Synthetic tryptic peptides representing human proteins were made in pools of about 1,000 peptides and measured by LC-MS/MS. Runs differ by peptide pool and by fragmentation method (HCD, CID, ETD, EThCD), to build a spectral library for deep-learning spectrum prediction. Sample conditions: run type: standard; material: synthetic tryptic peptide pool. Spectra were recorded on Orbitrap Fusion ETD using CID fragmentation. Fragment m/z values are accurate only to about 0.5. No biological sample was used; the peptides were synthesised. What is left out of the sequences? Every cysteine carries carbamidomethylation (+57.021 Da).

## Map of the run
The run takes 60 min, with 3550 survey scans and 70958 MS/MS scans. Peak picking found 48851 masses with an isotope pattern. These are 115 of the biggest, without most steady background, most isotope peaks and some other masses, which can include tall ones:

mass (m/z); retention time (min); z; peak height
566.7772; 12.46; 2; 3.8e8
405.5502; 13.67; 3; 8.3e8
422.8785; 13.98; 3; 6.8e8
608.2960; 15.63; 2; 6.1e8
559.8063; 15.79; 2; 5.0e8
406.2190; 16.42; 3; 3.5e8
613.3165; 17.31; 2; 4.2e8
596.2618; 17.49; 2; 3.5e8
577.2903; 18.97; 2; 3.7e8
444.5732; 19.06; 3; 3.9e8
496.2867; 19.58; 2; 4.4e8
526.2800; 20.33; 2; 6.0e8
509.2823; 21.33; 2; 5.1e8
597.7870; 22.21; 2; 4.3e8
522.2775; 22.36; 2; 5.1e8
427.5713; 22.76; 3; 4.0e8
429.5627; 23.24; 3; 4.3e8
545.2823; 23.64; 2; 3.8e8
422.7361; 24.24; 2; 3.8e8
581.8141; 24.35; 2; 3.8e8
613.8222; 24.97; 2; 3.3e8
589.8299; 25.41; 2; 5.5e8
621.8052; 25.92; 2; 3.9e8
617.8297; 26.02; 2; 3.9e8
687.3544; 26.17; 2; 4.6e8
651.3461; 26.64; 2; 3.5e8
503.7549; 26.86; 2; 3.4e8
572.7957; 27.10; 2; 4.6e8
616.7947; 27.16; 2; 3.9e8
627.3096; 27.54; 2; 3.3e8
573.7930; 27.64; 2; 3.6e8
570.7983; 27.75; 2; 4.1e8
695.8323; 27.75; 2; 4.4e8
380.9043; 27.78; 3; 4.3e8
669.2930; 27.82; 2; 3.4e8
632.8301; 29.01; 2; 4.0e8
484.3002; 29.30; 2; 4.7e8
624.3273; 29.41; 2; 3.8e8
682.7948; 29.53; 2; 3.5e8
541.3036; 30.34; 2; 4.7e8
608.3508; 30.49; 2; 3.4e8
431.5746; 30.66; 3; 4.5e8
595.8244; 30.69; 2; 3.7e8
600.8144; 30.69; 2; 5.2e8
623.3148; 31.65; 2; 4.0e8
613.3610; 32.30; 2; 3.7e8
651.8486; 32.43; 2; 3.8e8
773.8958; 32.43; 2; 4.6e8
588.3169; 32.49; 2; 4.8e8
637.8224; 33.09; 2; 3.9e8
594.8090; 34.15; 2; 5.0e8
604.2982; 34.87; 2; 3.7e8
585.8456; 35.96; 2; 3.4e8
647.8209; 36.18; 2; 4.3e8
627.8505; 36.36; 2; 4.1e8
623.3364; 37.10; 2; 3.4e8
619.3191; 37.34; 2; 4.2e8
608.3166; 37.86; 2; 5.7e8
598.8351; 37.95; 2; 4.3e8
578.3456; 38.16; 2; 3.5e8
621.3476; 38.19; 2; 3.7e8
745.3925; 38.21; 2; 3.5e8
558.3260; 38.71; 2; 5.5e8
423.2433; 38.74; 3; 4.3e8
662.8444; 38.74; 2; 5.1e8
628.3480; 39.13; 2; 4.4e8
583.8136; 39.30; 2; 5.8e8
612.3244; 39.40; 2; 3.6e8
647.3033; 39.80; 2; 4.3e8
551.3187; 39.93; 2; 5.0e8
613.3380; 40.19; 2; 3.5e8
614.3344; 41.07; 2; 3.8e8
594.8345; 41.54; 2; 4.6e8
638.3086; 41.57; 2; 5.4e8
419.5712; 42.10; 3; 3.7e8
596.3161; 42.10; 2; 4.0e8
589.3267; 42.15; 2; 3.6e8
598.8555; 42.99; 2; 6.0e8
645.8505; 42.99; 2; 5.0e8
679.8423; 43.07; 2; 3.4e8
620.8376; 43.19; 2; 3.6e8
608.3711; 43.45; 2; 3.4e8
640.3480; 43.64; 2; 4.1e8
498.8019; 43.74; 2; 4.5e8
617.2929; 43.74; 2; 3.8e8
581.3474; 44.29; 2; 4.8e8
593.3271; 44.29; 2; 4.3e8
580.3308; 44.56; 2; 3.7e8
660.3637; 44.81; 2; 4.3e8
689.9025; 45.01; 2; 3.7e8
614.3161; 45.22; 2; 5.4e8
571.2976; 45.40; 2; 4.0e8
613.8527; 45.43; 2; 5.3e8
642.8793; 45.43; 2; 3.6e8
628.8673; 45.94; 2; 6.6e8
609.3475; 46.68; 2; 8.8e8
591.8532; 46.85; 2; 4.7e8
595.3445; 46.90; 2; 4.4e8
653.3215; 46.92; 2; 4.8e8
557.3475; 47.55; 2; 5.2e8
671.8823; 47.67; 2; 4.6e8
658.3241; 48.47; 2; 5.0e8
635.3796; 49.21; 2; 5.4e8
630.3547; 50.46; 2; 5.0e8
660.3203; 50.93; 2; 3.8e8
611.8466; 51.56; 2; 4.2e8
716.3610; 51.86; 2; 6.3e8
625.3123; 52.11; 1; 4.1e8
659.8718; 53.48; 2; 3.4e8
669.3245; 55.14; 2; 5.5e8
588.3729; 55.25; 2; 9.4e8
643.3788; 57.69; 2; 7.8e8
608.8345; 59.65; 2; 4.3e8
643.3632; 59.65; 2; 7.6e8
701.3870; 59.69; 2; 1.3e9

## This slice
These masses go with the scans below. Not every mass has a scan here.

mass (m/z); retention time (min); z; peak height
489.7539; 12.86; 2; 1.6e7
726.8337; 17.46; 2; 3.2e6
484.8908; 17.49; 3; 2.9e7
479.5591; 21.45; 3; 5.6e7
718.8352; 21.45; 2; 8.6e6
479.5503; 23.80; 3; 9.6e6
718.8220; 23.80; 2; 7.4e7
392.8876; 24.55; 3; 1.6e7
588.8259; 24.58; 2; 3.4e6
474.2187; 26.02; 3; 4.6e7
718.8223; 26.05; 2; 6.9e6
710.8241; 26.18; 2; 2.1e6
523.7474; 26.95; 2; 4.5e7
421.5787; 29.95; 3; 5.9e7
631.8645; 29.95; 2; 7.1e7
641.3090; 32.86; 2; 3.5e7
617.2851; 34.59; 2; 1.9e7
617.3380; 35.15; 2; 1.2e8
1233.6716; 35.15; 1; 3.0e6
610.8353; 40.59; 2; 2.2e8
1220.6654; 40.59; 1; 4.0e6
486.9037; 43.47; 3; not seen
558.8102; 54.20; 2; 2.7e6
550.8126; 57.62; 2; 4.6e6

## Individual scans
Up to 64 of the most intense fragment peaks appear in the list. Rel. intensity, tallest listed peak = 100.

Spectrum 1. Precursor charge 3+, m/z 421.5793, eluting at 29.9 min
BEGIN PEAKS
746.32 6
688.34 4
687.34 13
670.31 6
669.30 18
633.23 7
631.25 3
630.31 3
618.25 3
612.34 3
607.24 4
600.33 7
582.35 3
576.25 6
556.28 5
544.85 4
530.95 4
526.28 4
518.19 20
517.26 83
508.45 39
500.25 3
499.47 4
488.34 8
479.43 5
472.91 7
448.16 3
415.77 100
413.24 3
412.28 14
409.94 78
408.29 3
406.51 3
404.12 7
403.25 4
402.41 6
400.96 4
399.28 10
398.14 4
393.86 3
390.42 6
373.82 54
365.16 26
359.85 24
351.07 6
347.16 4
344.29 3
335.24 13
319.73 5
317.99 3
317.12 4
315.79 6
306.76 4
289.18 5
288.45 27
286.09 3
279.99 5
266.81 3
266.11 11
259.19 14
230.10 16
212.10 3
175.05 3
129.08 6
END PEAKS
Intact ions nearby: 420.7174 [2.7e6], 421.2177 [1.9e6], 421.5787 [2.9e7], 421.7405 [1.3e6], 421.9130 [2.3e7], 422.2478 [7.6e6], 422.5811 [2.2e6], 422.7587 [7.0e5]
Fragment assignments:
* 175.05 = y1 +R
* 517.26 = y4 +TQL
* 259.19 = y4++
* 630.31 = y5 +L
* 315.79 = y5++
* 687.34 = y6 +G
* 344.29 = y6++
* 408.29 = y7++ +Q
* 230.10 = b2 +TK
* 448.16 = b4 +AF
* 576.25 = b5 +Q
* 288.45 = b5++
* 633.23 = b6 +G
* 317.12 = b6++
* 746.32 = b7 +L
* 373.82 = b7++
* 488.34 = b9++ +TQ
* 669.30 = y6-H2O
* 335.24 = y6-H2O++
* 508.45 = y9-H2O++
* 212.10 = b2-H2O
* 365.16 = b7-NH3++ or b7-H2O++
* 399.28 = y7-H2O++ or y3-NH3
* 415.77 = precursor-H2O+++
* 518.19 = y4 13C
* 688.34 = y6 13C
Matches:
#1 TKAFQGLTQLR (confidence 0.99)

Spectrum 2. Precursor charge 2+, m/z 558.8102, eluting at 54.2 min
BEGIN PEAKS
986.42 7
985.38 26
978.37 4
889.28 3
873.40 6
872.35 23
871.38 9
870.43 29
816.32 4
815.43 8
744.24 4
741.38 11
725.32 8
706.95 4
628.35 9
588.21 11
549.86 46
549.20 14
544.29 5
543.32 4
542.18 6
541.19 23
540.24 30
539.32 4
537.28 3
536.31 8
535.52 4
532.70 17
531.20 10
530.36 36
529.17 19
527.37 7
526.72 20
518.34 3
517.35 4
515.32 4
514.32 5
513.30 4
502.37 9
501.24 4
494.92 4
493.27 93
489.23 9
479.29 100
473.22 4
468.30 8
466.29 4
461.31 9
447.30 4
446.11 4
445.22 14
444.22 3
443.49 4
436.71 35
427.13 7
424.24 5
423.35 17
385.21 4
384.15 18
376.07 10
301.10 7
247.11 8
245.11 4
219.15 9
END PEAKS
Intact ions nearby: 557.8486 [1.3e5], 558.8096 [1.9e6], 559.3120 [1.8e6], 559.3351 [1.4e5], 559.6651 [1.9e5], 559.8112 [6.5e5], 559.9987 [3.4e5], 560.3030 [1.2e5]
Fragment assignments:
* 245.11 = y2 +LL
* 529.17 = y4 +HF
* 628.35 = y5 +V
* 741.38 = y6 +L
* 870.43 = y7 +E
* 247.11 = b2 +M[Oxidation]V
* 376.07 = b3 +E
* 489.23 = b4 +L
* 588.21 = b5 +V
* 725.32 = b6 +H
* 872.35 = b7 +F
* 436.71 = b7++
* 985.38 = b8 +L
* 493.27 = b8++
* 219.15 = a2
* 549.86 = precursor-H2O++
* 871.38 = y7 13C
* 873.40 = b7 13C
* 986.42 = b8 13C
Matches:
#1 M[Oxidation]VELVHFLL (confidence 0.99)

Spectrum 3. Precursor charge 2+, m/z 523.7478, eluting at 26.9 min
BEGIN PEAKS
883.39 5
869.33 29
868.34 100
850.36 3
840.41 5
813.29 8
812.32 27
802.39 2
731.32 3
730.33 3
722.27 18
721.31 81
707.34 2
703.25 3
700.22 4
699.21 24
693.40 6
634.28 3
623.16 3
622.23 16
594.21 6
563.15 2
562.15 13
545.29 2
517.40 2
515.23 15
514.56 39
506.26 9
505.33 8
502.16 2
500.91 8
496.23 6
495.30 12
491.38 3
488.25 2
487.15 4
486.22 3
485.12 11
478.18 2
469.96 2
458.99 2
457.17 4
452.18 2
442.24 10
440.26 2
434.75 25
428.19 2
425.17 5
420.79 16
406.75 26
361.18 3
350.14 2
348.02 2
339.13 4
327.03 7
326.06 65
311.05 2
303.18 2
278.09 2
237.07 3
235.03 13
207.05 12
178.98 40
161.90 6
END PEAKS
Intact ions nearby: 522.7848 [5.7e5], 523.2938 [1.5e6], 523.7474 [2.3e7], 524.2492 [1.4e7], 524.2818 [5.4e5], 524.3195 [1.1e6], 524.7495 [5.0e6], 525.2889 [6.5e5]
Fragment assignments:
* 178.98 = y1 +C
* 326.06 = y2 +F
* 425.17 = y3 +V
* 562.15 = y4 +H
* 699.21 = y5 +H
* 812.32 = y6 +L
* 406.75 = y6++
* 883.39 = y7 +A
* 442.24 = y7++
* 235.03 = b2 +YA
* 485.12 = b4 +LH
* 622.23 = b5 +H
* 721.31 = b6 +V
* 868.34 = b7 +F
* 434.75 = b7++
* 703.25 = b6-H2O
* 850.36 = b7-H2O
* 207.05 = a2
* 457.17 = a4
* 594.21 = a5
* 840.41 = a7
* 514.56 = precursor-H2O++
* 486.22 = b4 13C
* 563.15 = y4 13C
* 623.16 = b5 13C
* 700.22 = y5 13C
* 722.27 = b6 13C
* 813.29 = y6 13C
* 869.33 = b7 13C
Matches:
#1 YALHHVFC (confidence 0.99)

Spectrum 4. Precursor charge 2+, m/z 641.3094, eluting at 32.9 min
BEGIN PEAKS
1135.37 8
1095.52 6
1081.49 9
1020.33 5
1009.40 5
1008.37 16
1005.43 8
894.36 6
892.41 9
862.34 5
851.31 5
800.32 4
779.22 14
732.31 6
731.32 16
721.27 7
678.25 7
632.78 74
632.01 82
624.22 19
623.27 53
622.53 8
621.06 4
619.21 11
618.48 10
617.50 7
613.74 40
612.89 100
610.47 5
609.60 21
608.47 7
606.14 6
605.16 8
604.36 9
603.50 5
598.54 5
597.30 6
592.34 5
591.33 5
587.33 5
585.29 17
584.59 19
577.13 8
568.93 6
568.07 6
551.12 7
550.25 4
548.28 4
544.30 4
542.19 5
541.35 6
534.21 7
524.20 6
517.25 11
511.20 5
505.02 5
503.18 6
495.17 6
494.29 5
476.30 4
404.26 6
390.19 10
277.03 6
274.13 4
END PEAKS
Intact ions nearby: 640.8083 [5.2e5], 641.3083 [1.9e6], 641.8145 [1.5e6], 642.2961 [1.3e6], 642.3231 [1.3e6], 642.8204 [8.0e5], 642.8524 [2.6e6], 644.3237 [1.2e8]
Fragment assignments:
* 404.26 = y3 +EQK
* 517.25 = y4 +L
* 731.32 = y6 +VD
* 894.36 = y7 +Y
* 1008.37 = y8 +N
* 1095.52 = y9 +S
* 548.28 = y9++
* 274.13 = b2 +WS
* 551.12 = b4 +NY
* 1135.37 = b9
* 534.21 = b4-NH3
* 632.01 = precursor-H2O++
* 732.31 = y6 13C
* 1009.40 = y8 13C
Matches:
#1 WSNYVDLEQK (confidence 0.99)

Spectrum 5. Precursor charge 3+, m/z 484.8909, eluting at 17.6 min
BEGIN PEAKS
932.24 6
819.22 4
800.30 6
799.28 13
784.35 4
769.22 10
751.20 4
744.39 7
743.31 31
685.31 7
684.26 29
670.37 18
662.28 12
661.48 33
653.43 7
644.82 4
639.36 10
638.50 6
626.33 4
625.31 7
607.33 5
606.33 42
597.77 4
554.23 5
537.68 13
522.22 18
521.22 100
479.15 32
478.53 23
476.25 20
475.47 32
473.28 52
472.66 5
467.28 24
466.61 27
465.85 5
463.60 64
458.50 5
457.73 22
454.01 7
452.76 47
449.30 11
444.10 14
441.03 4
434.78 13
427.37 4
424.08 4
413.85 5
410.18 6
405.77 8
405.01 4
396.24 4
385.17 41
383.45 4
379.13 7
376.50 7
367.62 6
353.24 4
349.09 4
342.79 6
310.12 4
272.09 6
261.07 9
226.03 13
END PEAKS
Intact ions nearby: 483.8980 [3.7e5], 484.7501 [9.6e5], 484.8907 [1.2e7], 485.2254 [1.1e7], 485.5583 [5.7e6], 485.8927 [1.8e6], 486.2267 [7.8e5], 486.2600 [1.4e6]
Fragment assignments:
* 310.12 = y2 +YK
* 424.08 = y3 +N
* 521.22 = y4 +P
* 261.07 = y4++
* 684.26 = y5 +Y
* 342.79 = y5++
* 799.28 = y6 +D
* 537.68 = y8++ +M[Oxidation]Q
* 606.33 = y9++ +H
* 670.37 = y10++ +Q
* 379.13 = b3 +LQH
* 769.22 = b6 +M[Oxidation]QD
* 385.17 = b6++
* 932.24 = b7 +Y
* 466.61 = b7++
* 457.73 = b7-H2O++
* 479.15 = precursor-H2O+++
* 522.22 = y4 13C
* 685.31 = y5 13C
* 800.30 = y6 13C
Matches:
#1 LQHM[Oxidation]QDYPNYK (confidence 0.99)

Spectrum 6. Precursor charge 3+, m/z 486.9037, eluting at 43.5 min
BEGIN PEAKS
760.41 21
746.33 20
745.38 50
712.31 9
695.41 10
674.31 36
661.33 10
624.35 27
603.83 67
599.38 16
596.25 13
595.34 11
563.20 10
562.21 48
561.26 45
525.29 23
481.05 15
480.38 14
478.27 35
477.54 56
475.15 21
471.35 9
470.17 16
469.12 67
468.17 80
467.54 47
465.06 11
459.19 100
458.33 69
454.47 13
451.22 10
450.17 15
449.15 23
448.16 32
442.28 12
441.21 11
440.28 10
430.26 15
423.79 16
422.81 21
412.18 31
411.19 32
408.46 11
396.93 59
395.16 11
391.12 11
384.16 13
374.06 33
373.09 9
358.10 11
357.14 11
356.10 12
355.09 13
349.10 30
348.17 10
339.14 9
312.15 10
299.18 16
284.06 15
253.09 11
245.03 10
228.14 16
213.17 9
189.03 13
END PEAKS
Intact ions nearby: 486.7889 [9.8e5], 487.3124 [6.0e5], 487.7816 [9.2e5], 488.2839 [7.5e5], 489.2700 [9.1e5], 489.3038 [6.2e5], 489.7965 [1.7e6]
Fragment assignments: nothing assigned
Matches: unassigned

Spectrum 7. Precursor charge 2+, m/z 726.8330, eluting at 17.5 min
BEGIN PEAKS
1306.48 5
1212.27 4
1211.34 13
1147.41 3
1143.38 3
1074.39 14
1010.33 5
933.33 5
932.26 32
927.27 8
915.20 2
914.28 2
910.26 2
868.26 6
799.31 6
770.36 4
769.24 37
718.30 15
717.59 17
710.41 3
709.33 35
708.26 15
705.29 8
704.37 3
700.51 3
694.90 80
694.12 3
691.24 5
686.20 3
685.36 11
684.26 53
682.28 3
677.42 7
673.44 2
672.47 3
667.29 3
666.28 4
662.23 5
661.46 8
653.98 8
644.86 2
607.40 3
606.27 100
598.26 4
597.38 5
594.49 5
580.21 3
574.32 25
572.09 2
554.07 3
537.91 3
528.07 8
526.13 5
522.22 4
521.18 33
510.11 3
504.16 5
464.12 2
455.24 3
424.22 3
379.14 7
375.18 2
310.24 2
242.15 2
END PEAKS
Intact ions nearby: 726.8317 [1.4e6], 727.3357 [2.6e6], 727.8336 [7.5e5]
Same neutral mass as scan 5, in a different charge state and at about the same time. Shared peaks include scan 5's b6, b7, y2, y3, y4, y5, y6 and y9++.
Fragment assignments:
* 310.24 = y2 +YK
* 424.22 = y3 +N
* 521.18 = y4 +P
* 684.26 = y5 +Y
* 799.31 = y6 +D
* 927.27 = y7 +Q
* 464.12 = y7++
* 1074.39 = y8 +M[Oxidation]
* 1211.34 = y9 +H
* 606.27 = y9++
* 242.15 = b2 +LQ
* 379.14 = b3 +H
* 526.13 = b4 +M[Oxidation]
* 769.24 = b6 +QD
* 932.26 = b7 +Y
* 1143.38 = b9 +PN
* 1306.48 = b10 +Y
* 504.16 = y4-NH3
* 666.28 = y5-H2O
* 910.26 = y7-NH3
* 914.28 = b7-H2O
* 915.20 = b7-NH3
* 717.59 = precursor-H2O++
* 522.22 = y4 13C
* 685.36 = y5 13C
* 770.36 = b6 13C
* 933.33 = b7 13C
* 1212.27 = y9 13C
Matches:
#1 LQHM[Oxidation]QDYPNYK (confidence 0.99)

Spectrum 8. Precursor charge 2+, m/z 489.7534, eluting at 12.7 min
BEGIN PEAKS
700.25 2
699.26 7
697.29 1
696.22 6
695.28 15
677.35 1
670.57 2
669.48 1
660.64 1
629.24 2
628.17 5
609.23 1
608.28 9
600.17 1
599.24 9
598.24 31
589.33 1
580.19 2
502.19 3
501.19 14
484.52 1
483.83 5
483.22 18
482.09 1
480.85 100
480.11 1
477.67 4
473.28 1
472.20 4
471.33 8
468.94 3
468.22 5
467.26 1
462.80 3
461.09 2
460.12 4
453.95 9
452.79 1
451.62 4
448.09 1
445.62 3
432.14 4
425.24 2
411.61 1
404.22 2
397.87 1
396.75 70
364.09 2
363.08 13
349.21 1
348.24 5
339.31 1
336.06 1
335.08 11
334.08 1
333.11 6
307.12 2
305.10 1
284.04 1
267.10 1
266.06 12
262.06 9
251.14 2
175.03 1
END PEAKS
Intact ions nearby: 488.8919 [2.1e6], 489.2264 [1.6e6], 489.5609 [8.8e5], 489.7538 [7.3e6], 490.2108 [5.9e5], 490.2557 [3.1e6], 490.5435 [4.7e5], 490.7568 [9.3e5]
Fragment assignments:
* 262.06 = y2 +SR
* 333.11 = y3 +A
* 404.22 = y4 +A
* 501.19 = y5 +P
* 598.24 = y6 +P
* 695.28 = y7 +P
* 348.24 = y7++
* 396.75 = y8++ +P
* 483.22 = y5-H2O
* 580.19 = y6-H2O
* 266.06 = b3-H2O
* 363.08 = b4-H2O
* 460.12 = b5-H2O
* 628.17 = b7-H2O
* 699.26 = b8-H2O
* 480.85 = precursor-H2O++
* 364.09 = b4-H2O 13C
* 461.09 = b5-H2O 13C
* 502.19 = y5 13C
* 599.24 = y6 13C
* 629.24 = b7-H2O 13C
* 696.22 = y7 13C
* 700.25 = b8-H2O 13C
Matches:
#1 EGPPPPAASR (confidence 0.99)

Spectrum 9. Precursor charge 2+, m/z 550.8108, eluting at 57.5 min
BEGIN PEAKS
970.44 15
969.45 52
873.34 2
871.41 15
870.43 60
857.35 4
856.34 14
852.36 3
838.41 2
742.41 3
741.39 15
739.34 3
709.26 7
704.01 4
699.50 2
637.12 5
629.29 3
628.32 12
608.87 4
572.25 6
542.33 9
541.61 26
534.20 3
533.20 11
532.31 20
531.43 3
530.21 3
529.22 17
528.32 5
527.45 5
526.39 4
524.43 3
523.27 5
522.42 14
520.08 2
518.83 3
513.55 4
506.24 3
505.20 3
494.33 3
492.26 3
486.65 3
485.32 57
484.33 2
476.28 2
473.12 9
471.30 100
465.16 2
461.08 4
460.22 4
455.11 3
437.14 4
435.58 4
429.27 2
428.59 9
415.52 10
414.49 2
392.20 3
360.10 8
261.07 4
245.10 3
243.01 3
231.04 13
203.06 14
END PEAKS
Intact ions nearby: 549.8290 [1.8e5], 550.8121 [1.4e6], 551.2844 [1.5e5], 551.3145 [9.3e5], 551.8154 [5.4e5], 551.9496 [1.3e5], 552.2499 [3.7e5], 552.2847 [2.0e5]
Against scan 2, the neutral mass is about 16.00 Da lighter. Recurring here: that scan's y2, y4, y5, y6 and y7. Moved by the same mass: that scan's b2 to 231.04, b3 to 360.10, b4 to 473.12, b5 to 572.25, b6 to 709.26.
Fragment assignments:
* 245.10 = y2 +LL
* 392.20 = y3 +F
* 529.22 = y4 +H
* 628.32 = y5 +V
* 741.39 = y6 +L
* 870.43 = y7 +E
* 231.04 = b2 +MV
* 360.10 = b3 +E
* 473.12 = b4 +L
* 572.25 = b5 +V
* 709.26 = b6 +H
* 856.34 = b7 +F
* 428.59 = b7++
* 852.36 = y7-H2O
* 455.11 = b4-H2O
* 838.41 = b7-H2O
* 203.06 = a2
* 485.32 = y8++ or b8++
* 969.45 = y8 or b8
* 541.61 = precursor-H2O++
* 530.21 = y4 13C
* 629.29 = y5 13C
* 742.41 = y6 13C
* 857.35 = b7 13C
* 871.41 = y7 13C
Matches:
#1 MVELVHFLL (confidence 0.95)

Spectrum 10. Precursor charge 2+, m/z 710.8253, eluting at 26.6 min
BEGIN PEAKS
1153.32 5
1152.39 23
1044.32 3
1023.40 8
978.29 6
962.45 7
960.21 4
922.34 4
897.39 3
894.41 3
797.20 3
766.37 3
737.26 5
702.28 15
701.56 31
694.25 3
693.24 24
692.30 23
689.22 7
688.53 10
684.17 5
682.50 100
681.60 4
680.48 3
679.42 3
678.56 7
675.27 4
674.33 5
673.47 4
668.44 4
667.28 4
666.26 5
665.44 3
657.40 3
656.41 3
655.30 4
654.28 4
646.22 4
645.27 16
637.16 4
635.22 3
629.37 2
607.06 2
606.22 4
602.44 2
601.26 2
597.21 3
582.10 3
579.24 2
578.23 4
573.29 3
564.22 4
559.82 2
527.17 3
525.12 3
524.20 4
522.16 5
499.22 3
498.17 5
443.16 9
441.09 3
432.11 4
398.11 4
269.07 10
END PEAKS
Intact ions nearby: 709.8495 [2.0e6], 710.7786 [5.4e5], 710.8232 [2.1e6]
Fragment assignments:
* 524.20 = y4
* 894.41 = y7 +QEL
* 1023.40 = y8 +E
* 1152.39 = y9 +E
* 645.27 = y10++ +H
* 269.07 = b2 +MH
* 398.11 = b3 +E
* 527.17 = b4 +E
* 897.39 = b7 +QEL
* 1044.32 = b8 +F
* 701.56 = precursor-H2O++
* 1153.32 = y9 13C
Matches:
#1 MHEEQELFTEK (confidence 0.99)

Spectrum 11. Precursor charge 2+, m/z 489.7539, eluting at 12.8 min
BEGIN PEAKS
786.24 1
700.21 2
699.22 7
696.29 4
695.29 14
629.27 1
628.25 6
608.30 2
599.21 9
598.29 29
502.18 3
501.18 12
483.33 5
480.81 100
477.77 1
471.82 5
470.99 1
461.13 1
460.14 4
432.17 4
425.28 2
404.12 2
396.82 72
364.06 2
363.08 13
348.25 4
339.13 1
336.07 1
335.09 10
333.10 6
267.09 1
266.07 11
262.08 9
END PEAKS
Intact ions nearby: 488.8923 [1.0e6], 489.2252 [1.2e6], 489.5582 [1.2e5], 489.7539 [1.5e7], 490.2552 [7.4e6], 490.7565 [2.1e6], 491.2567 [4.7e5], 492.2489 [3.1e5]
Same precursor as scan 8 and at about the same time. Recurring here: scan 8's y2, y3, y4, y5, y6, y7, y7++ and y8++.
Fragment assignments:
* 262.08 = y2 +SR
* 333.10 = y3 +A
* 404.12 = y4 +A
* 501.18 = y5 +P
* 598.29 = y6 +P
* 695.29 = y7 +P
* 348.25 = y7++
* 396.82 = y8++ +P
* 483.33 = y5-H2O
* 266.07 = b3-H2O
* 363.08 = b4-H2O
* 460.14 = b5-H2O
* 628.25 = b7-H2O
* 699.22 = b8-H2O
* 480.81 = precursor-H2O++
* 364.06 = b4-H2O 13C
* 461.13 = b5-H2O 13C
* 502.18 = y5 13C
* 599.21 = y6 13C
* 629.27 = b7-H2O 13C
* 696.29 = y7 13C
* 700.21 = b8-H2O 13C
Matches:
#1 EGPPPPAASR (confidence 0.99)

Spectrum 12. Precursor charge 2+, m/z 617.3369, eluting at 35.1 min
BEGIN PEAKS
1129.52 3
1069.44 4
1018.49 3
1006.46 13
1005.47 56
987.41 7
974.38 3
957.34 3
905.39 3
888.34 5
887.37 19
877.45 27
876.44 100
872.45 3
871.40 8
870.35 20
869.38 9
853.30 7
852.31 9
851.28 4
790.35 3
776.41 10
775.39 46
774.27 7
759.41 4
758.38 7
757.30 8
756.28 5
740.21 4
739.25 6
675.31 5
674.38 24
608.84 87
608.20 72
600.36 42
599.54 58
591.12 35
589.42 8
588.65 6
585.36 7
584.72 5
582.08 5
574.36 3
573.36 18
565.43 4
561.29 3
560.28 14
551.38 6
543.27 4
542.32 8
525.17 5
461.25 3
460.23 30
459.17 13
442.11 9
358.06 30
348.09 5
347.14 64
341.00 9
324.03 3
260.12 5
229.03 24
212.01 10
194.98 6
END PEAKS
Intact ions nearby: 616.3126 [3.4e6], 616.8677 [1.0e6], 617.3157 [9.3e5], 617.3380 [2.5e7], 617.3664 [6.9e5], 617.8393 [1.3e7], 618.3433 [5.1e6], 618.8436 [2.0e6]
Fragment assignments:
* 260.12 = y2 +LK
* 347.14 = y3 +S
* 460.23 = y4 +I
* 573.36 = y5 +L
* 674.38 = y6 +T
* 775.39 = y7 +T
* 876.44 = y8 +T
* 1005.47 = y9 +E
* 229.03 = b2 +NN
* 358.06 = b3 +E
* 459.17 = b4 +T
* 774.27 = b7 +TTL
* 887.37 = b8 +I
* 974.38 = b9 +S
* 987.41 = y9-H2O
* 212.01 = b2-NH3
* 341.00 = b3-NH3
* 442.11 = b4-NH3
* 756.28 = b7-H2O
* 757.30 = b7-NH3
* 869.38 = b8-H2O
* 870.35 = b8-NH3
* 957.34 = b9-NH3
* 1069.44 = b10-H2O
* 560.28 = y10++ or b5
* 608.20 = precursor-H2O++
* 461.25 = y4 13C
* 574.36 = y5 13C
* 675.31 = y6 13C
* 776.41 = y7 13C
* 871.40 = b8-NH3 13C
* 877.45 = y8 13C
* 888.34 = b8 13C
* 1006.46 = y9 13C
Matches:
#1 NNETTTLISLK (confidence 0.99)

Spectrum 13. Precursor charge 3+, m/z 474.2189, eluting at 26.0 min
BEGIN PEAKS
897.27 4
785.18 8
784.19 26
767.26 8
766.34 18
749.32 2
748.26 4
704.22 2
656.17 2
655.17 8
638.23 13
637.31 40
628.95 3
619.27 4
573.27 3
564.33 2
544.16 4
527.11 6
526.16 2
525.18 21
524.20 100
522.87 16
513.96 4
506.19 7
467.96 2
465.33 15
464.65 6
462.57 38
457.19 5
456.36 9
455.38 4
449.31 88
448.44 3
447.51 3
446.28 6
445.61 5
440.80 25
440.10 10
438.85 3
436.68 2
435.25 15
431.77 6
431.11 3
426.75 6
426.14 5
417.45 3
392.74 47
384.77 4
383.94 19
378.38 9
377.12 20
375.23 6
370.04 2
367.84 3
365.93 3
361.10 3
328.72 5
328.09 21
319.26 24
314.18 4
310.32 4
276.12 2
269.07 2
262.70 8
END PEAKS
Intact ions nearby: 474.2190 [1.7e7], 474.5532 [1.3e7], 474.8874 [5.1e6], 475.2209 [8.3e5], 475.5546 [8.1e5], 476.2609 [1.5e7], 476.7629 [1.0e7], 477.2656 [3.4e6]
Same neutral mass as scan 10, in a different charge state. Recurring here: that scan's b2, b4, b7 and y4.
Fragment assignments:
* 276.12 = y2 +EK
* 377.12 = y3 +T
* 524.20 = y4 +F
* 262.70 = y4++
* 637.31 = y5 +L
* 766.34 = y6 +E
* 269.07 = b2 +MH
* 527.11 = b4 +EE
* 655.17 = b5 +Q
* 328.09 = b5++
* 784.19 = b6 +E
* 392.74 = b6++
* 897.27 = b7 +L
* 449.31 = b7++
* 522.87 = b8++ +F
* 573.27 = b9++ +T
* 506.19 = y4-H2O
* 440.10 = b7-H2O++
* 370.04 = a3
* 319.26 = y5++ or b5-H2O++
* 525.18 = y4 13C
* 638.23 = y5 13C
* 656.17 = b5 13C
* 767.26 = y6 13C
* 785.18 = b6 13C
Matches:
#1 MHEEQELFTEK (confidence 0.99)

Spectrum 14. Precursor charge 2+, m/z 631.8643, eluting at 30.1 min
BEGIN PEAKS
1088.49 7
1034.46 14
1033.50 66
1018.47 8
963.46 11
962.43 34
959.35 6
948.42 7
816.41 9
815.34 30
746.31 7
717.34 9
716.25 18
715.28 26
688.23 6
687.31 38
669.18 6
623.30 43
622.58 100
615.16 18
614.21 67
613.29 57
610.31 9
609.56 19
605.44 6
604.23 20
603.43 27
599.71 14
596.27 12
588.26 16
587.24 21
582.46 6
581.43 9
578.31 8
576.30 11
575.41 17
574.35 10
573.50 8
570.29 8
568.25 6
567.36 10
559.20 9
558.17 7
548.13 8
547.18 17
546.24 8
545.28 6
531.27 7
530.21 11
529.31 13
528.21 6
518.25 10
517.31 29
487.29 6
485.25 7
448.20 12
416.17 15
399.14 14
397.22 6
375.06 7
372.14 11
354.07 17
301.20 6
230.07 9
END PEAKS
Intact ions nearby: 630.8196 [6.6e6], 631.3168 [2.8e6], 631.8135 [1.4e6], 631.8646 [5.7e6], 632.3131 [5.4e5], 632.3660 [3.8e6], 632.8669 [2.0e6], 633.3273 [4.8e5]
The same neutral mass as scan 1, in a different charge state and at about the same time. Recurring here: that scan's b2, b4, b7 and y6.
Fragment assignments:
* 416.17 = y3 +QLR
* 687.31 = y6 +GLT
* 815.34 = y7 +Q
* 962.43 = y8 +F
* 1033.50 = y9 +A
* 581.43 = y10++ +K
* 230.07 = b2 +TK
* 301.20 = b3 +A
* 448.20 = b4 +F
* 746.31 = b7 +QGL
* 1088.49 = b10 +TQL
* 613.29 = y5-NH3
* 558.17 = b5-H2O
* 559.20 = b5-NH3
* 399.14 = y3-NH3 or y7-H2O++
* 517.31 = y4 or y9++
* 622.58 = precursor-H2O++
* 688.23 = y6 13C
* 816.41 = y7 13C
* 963.46 = y8 13C
* 1034.46 = y9 13C
Matches:
#1 TKAFQGLTQLR (confidence 0.99)

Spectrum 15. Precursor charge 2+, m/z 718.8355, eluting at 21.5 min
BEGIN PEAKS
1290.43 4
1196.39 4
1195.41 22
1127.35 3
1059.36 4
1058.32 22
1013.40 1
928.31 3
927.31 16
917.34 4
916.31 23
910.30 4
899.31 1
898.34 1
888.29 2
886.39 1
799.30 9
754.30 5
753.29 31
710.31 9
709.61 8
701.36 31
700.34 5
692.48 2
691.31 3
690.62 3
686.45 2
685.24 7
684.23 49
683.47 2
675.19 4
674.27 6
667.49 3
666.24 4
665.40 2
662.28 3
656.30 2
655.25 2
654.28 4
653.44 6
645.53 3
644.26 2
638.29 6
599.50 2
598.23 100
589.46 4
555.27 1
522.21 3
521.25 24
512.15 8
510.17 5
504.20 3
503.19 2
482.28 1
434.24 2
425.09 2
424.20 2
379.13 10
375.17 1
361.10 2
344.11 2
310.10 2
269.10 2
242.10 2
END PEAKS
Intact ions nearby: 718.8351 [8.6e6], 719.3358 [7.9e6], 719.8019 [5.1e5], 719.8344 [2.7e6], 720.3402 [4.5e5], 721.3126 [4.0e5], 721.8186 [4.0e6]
Relative to scan 5, this peptide measures about 15.99 Da lighter. Shared peaks include that scan's b3, y2, y3, y4, y5 and y6. Moved by the same mass, divided by the ion's charge: scan 5's b6 to 753.29, b7 to 916.31, y9++ to 598.23, y10++ to 662.28.
Fragment assignments:
* 310.10 = y2 +YK
* 424.20 = y3 +N
* 521.25 = y4 +P
* 684.23 = y5 +Y
* 799.30 = y6 +D
* 927.31 = y7 +Q
* 1058.32 = y8 +M
* 1195.41 = y9 +H
* 598.23 = y9++
* 662.28 = y10++ +Q
* 242.10 = b2 +LQ
* 379.13 = b3 +H
* 510.17 = b4 +M
* 638.29 = b5 +Q
* 753.29 = b6 +D
* 916.31 = b7 +Y
* 1013.40 = b8 +P
* 1127.35 = b9 +N
* 1290.43 = b10 +Y
* 503.19 = y4-H2O
* 504.20 = y4-NH3
* 666.24 = y5-H2O
* 910.30 = y7-NH3
* 361.10 = b3-H2O
* 898.34 = b7-H2O
* 899.31 = b7-NH3
* 709.61 = precursor-H2O++
* 522.21 = y4 13C
* 685.24 = y5 13C
* 754.30 = b6 13C
* 917.34 = b7 13C
* 928.31 = y7 13C
* 1059.36 = y8 13C
* 1196.39 = y9 13C
Matches:
#1 LQHMQDYPNYK (confidence 0.99)

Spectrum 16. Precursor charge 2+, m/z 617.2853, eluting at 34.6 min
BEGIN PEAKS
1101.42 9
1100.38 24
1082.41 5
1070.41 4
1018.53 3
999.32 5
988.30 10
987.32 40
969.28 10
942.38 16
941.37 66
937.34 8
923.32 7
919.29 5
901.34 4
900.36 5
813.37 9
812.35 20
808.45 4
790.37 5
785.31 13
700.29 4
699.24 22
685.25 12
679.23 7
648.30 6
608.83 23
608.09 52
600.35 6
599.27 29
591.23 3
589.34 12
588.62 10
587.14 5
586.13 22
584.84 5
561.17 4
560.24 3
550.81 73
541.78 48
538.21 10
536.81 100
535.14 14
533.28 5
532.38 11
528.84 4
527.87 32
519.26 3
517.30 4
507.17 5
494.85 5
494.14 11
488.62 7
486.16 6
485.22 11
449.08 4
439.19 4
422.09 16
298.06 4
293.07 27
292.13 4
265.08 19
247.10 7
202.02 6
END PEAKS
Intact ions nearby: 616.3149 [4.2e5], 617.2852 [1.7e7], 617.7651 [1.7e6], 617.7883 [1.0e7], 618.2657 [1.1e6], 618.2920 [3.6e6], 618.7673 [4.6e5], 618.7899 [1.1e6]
Fragment assignments:
* 247.10 = y2 +LD
* 449.08 = y4 +DS
* 586.13 = y5 +H
* 699.24 = y6 +L
* 812.35 = y7 +I
* 941.37 = y8 +E
* 1070.41 = y9 +E
* 293.07 = b2 +YE
* 422.09 = b3 +E
* 535.14 = b4 +I
* 648.30 = b5 +L
* 785.31 = b6 +H
* 900.36 = b7 +D
* 987.32 = b8 +S
* 494.14 = b8++
* 1100.38 = b9 +L
* 550.81 = b9++
* 923.32 = y8-H2O
* 517.30 = b4-H2O
* 969.28 = b8-H2O
* 1082.41 = b9-H2O
* 541.78 = b9-H2O++
* 265.08 = a2
* 507.17 = a4
* 608.09 = precursor-H2O++
* 587.14 = y5 13C
* 700.29 = y6 13C
* 813.37 = y7 13C
* 942.38 = y8 13C
* 988.30 = b8 13C
* 1101.42 = b9 13C
Matches:
#1 YEEILHDSLD (confidence 0.99)

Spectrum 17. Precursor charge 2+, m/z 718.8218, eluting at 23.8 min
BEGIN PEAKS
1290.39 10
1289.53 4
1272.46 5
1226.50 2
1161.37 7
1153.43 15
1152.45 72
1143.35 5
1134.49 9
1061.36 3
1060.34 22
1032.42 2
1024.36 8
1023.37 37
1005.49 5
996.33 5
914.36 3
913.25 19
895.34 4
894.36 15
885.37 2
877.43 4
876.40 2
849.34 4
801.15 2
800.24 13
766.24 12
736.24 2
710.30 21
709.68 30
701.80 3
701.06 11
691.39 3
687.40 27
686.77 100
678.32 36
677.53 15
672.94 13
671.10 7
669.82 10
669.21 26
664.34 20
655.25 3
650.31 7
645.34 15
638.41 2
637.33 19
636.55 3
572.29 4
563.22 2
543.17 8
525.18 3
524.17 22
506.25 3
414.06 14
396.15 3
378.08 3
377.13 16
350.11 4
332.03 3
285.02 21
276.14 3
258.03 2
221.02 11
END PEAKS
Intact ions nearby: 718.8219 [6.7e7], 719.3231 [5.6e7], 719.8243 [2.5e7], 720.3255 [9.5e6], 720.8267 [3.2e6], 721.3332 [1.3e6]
Against scan 10, this peptide measures about 15.99 Da heavier. Recurring here: that scan's y4, y7, y8, y9 and y10++. Moved by the same mass: that scan's b2 to 285.02, b3 to 414.06, b4 to 543.17, b7 to 913.25, b8 to 1060.34.
Fragment assignments:
* 276.14 = y2 +EK
* 377.13 = y3 +T
* 524.17 = y4 +F
* 637.33 = y5 +L
* 766.24 = y6 +E
* 894.36 = y7 +Q
* 1023.37 = y8 +E
* 1152.45 = y9 +E
* 1289.53 = y10 +H
* 645.34 = y10++
* 285.02 = b2 +M[Oxidation]H
* 414.06 = b3 +E
* 543.17 = b4 +E
* 671.10 = b5 +Q
* 800.24 = b6 +E
* 913.25 = b7 +L
* 1060.34 = b8 +F
* 1161.37 = b9 +T
* 1290.39 = b10 +E
* 258.03 = y2-H2O
* 506.25 = y4-H2O
* 876.40 = y7-H2O
* 877.43 = y7-NH3
* 1005.49 = y8-H2O
* 1134.49 = y9-H2O
* 396.15 = b3-H2O
* 1143.35 = b9-H2O
* 885.37 = a7
* 1032.42 = a8
* 709.68 = precursor-H2O++
* 378.08 = y3 13C
* 638.41 = y5 13C
* 801.15 = b6 13C
* 914.36 = b7 13C
* 1024.36 = y8 13C
* 1061.36 = b8 13C
* 1153.43 = y9 13C
Matches:
#1 M[Oxidation]HEEQELFTEK (confidence 0.99)

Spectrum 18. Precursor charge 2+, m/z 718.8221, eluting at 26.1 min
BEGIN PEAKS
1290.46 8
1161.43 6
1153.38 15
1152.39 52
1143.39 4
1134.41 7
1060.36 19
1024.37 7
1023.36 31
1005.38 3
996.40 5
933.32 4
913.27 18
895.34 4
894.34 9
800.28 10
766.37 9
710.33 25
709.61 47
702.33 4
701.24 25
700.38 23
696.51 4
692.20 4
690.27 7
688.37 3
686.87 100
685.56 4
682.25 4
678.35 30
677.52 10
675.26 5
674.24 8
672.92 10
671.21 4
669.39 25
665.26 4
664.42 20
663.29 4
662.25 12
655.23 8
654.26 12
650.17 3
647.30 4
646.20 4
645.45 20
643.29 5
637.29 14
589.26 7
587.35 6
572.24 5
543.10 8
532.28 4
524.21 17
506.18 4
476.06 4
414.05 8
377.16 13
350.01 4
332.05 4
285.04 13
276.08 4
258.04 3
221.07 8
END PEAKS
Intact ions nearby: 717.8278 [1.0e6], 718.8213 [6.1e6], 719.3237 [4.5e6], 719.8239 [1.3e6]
Same precursor as scan 17, but 2 min later. Recurring here: scan 17's y3, y4, y5, y6, y7, y8, y9 and y10++.
Fragment assignments:
* 276.08 = y2 +EK
* 377.16 = y3 +T
* 524.21 = y4 +F
* 637.29 = y5 +L
* 766.37 = y6 +E
* 894.34 = y7 +Q
* 1023.36 = y8 +E
* 1152.39 = y9 +E
* 645.45 = y10++ +H
* 285.04 = b2 +M[Oxidation]H
* 414.05 = b3 +E
* 543.10 = b4 +E
* 671.21 = b5 +Q
* 800.28 = b6 +E
* 913.27 = b7 +L
* 1060.36 = b8 +F
* 1161.43 = b9 +T
* 1290.46 = b10 +E
* 258.04 = y2-H2O
* 506.18 = y4-H2O
* 1005.38 = y8-H2O
* 1134.41 = y9-H2O
* 654.26 = b5-NH3
* 1143.39 = b9-H2O
* 643.29 = a5
* 709.61 = precursor-H2O++
* 1024.37 = y8 13C
* 1153.38 = y9 13C
Matches:
#1 M[Oxidation]HEEQELFTEK (confidence 0.99)

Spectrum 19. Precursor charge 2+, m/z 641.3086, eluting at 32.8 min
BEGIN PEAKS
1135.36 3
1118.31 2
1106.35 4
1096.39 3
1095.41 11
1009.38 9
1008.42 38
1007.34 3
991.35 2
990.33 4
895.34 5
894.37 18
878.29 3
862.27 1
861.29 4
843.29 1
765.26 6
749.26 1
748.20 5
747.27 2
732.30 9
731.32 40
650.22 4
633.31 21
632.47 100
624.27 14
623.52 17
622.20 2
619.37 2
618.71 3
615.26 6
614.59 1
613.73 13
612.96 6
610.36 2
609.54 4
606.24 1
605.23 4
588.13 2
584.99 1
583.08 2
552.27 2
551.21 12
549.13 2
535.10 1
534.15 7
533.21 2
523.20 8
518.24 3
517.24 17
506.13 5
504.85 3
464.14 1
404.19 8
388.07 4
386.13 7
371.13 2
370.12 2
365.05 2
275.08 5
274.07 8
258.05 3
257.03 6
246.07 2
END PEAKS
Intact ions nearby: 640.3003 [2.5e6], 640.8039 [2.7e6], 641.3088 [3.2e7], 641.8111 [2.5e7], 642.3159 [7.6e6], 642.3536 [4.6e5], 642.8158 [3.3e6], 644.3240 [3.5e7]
The same precursor as scan 4 and at about the same time. Shared peaks include that scan's b4, b9, y3, y4, y6, y7, y8 and y9.
Fragment assignments:
* 275.08 = y2 +QK
* 404.19 = y3 +E
* 517.24 = y4 +L
* 731.32 = y6 +VD
* 894.37 = y7 +Y
* 1008.42 = y8 +N
* 504.85 = y8++
* 1095.41 = y9 +S
* 274.07 = b2 +WS
* 388.07 = b3 +N
* 551.21 = b4 +Y
* 650.22 = b5 +V
* 765.26 = b6 +D
* 878.29 = b7 +L
* 1007.34 = b8 +E
* 1135.36 = b9 +Q
* 386.13 = y3-H2O
* 615.26 = y5-NH3
* 370.12 = b3-H2O
* 371.13 = b3-NH3
* 534.15 = b4-NH3
* 747.27 = b6-H2O
* 748.20 = b6-NH3
* 861.29 = b7-NH3
* 990.33 = b8-NH3
* 246.07 = a2
* 523.20 = a4
* 632.47 = precursor-H2O++
* 518.24 = y4 13C
* 535.10 = b4-NH3 13C
* 552.27 = b4 13C
* 732.30 = y6 13C
* 749.26 = b6-NH3 13C
* 862.27 = b7-NH3 13C
* 895.34 = y7 13C
* 1009.38 = y8 13C
* 1096.39 = y9 13C
Matches:
#1 WSNYVDLEQK (confidence 0.99)

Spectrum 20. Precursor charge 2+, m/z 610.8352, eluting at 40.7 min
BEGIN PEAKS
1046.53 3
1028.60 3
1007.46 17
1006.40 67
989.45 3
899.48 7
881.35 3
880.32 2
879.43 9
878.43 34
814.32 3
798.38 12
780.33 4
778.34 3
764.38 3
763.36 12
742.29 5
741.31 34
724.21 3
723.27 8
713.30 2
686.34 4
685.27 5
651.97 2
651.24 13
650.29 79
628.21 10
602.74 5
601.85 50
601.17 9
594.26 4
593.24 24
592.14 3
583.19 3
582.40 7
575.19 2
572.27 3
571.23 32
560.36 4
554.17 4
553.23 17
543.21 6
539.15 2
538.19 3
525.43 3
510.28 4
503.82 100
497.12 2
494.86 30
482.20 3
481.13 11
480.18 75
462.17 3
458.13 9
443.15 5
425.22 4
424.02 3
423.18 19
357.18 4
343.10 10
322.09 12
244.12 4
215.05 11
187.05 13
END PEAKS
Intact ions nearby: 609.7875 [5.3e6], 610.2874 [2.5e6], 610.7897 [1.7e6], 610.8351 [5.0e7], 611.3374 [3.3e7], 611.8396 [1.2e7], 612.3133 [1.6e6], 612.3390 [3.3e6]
Fragment assignments:
* 322.09 = y2 +FR
* 423.18 = y3 +T
* 480.18 = y4 +G
* 593.24 = y5 +I
* 650.29 = y6 +G
* 763.36 = y7 +L
* 878.43 = y8 +D
* 1006.40 = y9 +Q
* 503.82 = y9++
* 560.36 = y10++ +I
* 215.05 = b2 +TI
* 343.10 = b3 +Q
* 458.13 = b4 +D
* 571.23 = b5 +L
* 628.21 = b6 +G
* 741.31 = b7 +I
* 798.38 = b8 +G
* 899.48 = b9 +T
* 1046.53 = b10 +F
* 462.17 = y4-H2O
* 575.19 = y5-H2O
* 989.45 = y9-NH3
* 494.86 = y9-H2O++
* 553.23 = b5-H2O
* 723.27 = b7-H2O
* 780.33 = b8-H2O
* 881.35 = b9-H2O
* 1028.60 = b10-H2O
* 187.05 = a2
* 543.21 = a5
* 713.30 = a7
* 601.85 = precursor-H2O++
* 424.02 = y3 13C
* 481.13 = y4 13C
* 572.27 = b5 13C
* 594.26 = y5 13C
* 651.24 = y6 13C
* 742.29 = b7 13C
* 764.38 = y7 13C
* 879.43 = y8 13C
* 1007.46 = y9 13C
Matches:
#1 TIQDLGIGTFR (confidence 0.99)

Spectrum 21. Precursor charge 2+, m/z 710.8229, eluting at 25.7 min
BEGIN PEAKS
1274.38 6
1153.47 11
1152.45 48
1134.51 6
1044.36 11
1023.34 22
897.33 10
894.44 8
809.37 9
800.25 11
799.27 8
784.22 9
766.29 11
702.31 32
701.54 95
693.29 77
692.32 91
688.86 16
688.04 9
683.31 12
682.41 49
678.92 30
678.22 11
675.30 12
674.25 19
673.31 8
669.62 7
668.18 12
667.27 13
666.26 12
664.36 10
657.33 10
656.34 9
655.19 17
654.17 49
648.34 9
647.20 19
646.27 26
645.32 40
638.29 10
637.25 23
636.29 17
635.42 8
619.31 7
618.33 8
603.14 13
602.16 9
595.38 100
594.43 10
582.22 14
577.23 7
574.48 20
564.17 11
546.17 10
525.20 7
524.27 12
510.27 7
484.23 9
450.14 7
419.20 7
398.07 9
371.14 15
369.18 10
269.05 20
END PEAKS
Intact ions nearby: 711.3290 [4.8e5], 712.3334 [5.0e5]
Same neutral mass as scan 13, at another charge and at about the same time. Recurring here: that scan's b2, b6, b7, y4, y5 and y6.
Fragment assignments:
* 524.27 = y4
* 637.25 = y5 +L
* 766.29 = y6 +E
* 894.44 = y7 +Q
* 1023.34 = y8 +E
* 1152.45 = y9 +E
* 577.23 = y9++
* 645.32 = y10++ +H
* 269.05 = b2 +MH
* 398.07 = b3 +E
* 784.22 = b6 +EQE
* 897.33 = b7 +L
* 1044.36 = b8 +F
* 1274.38 = b10 +TE
* 1134.51 = y9-H2O
* 701.54 = precursor-H2O++
* 638.29 = y5 13C
* 1153.47 = y9 13C
Matches:
#1 MHEEQELFTEK (confidence 0.99)

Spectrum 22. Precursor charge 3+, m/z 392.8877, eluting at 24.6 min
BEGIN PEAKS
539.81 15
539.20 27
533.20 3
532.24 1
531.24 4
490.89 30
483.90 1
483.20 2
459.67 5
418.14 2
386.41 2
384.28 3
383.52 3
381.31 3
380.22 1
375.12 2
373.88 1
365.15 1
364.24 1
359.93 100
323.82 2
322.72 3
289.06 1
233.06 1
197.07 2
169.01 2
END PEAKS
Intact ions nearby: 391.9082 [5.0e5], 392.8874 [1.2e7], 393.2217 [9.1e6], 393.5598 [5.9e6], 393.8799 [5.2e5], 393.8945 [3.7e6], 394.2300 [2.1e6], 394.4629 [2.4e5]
Fragment assignments:
* 531.24 = y4
* 322.72 = y5++ +I
* 490.89 = y9++
* 539.20 = y10++ +P
* 359.93 = y10+++
* 197.07 = b2 +VP
* 533.20 = b6
* 532.24 = y4 13C
Matches:
#1 VPGAAHILENR (confidence 0.99)

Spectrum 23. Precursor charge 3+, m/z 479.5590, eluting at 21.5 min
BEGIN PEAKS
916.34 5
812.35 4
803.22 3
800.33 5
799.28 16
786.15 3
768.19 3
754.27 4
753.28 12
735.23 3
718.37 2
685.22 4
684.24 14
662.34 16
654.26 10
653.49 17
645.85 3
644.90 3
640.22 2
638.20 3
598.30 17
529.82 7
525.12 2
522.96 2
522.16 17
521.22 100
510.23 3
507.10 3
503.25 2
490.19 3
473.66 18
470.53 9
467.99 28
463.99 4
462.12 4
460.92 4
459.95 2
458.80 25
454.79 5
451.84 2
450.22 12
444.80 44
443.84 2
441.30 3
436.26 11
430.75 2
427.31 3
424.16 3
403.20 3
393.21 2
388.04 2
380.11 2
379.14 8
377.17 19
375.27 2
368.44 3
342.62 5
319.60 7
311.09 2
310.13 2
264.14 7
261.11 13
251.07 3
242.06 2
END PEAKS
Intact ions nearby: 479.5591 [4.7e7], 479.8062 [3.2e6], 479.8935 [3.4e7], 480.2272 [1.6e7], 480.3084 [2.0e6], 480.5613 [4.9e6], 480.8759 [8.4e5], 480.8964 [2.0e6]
Same neutral mass as scan 15, in a different charge state and at about the same time. Shared peaks include scan 15's b7, y2, y3, y4, y5, y6, y9++ and y10++.
Fragment assignments:
* 310.13 = y2 +YK
* 424.16 = y3 +N
* 521.22 = y4 +P
* 261.11 = y4++
* 684.24 = y5 +Y
* 342.62 = y5++
* 799.28 = y6 +D
* 529.82 = y8++ +MQ
* 598.30 = y9++ +H
* 662.34 = y10++ +Q
* 242.06 = b2 +LQ
* 379.14 = b3 +H
* 510.23 = b4 +M
* 638.20 = b5 +Q
* 319.60 = b5++
* 753.28 = b6 +D
* 377.17 = b6++
* 916.34 = b7 +Y
* 458.80 = b7++
* 645.85 = b10++ +PNY
* 503.25 = y4-H2O
* 735.23 = b6-H2O
* 473.66 = precursor-H2O+++
* 380.11 = b3 13C
* 522.16 = y4 13C
* 685.22 = y5 13C
* 754.27 = b6 13C
* 800.33 = y6 13C
Matches:
#1 LQHMQDYPNYK (confidence 0.99)

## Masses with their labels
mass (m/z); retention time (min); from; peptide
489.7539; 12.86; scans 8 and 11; EGPPPPAASR
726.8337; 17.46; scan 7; LQHM[Oxidation]QDYPNYK
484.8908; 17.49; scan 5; LQHM[Oxidation]QDYPNYK
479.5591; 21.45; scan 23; LQHMQDYPNYK
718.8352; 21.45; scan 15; LQHMQDYPNYK
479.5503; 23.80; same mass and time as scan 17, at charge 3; M[Oxidation]HEEQELFTEK
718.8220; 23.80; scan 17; M[Oxidation]HEEQELFTEK
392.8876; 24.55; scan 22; VPGAAHILENR
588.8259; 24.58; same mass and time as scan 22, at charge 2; VPGAAHILENR
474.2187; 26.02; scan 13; MHEEQELFTEK
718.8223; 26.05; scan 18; M[Oxidation]HEEQELFTEK
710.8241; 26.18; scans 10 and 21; MHEEQELFTEK
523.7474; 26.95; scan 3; YALHHVFC
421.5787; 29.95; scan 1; TKAFQGLTQLR
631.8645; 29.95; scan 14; TKAFQGLTQLR
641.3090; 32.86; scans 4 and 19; WSNYVDLEQK
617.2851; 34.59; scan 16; YEEILHDSLD
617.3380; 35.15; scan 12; NNETTTLISLK
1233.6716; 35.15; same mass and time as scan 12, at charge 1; NNETTTLISLK
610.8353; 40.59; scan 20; TIQDLGIGTFR
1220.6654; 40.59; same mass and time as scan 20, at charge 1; TIQDLGIGTFR
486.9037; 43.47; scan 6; unknown
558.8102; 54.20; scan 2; M[Oxidation]VELVHFLL
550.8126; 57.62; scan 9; MVELVHFLL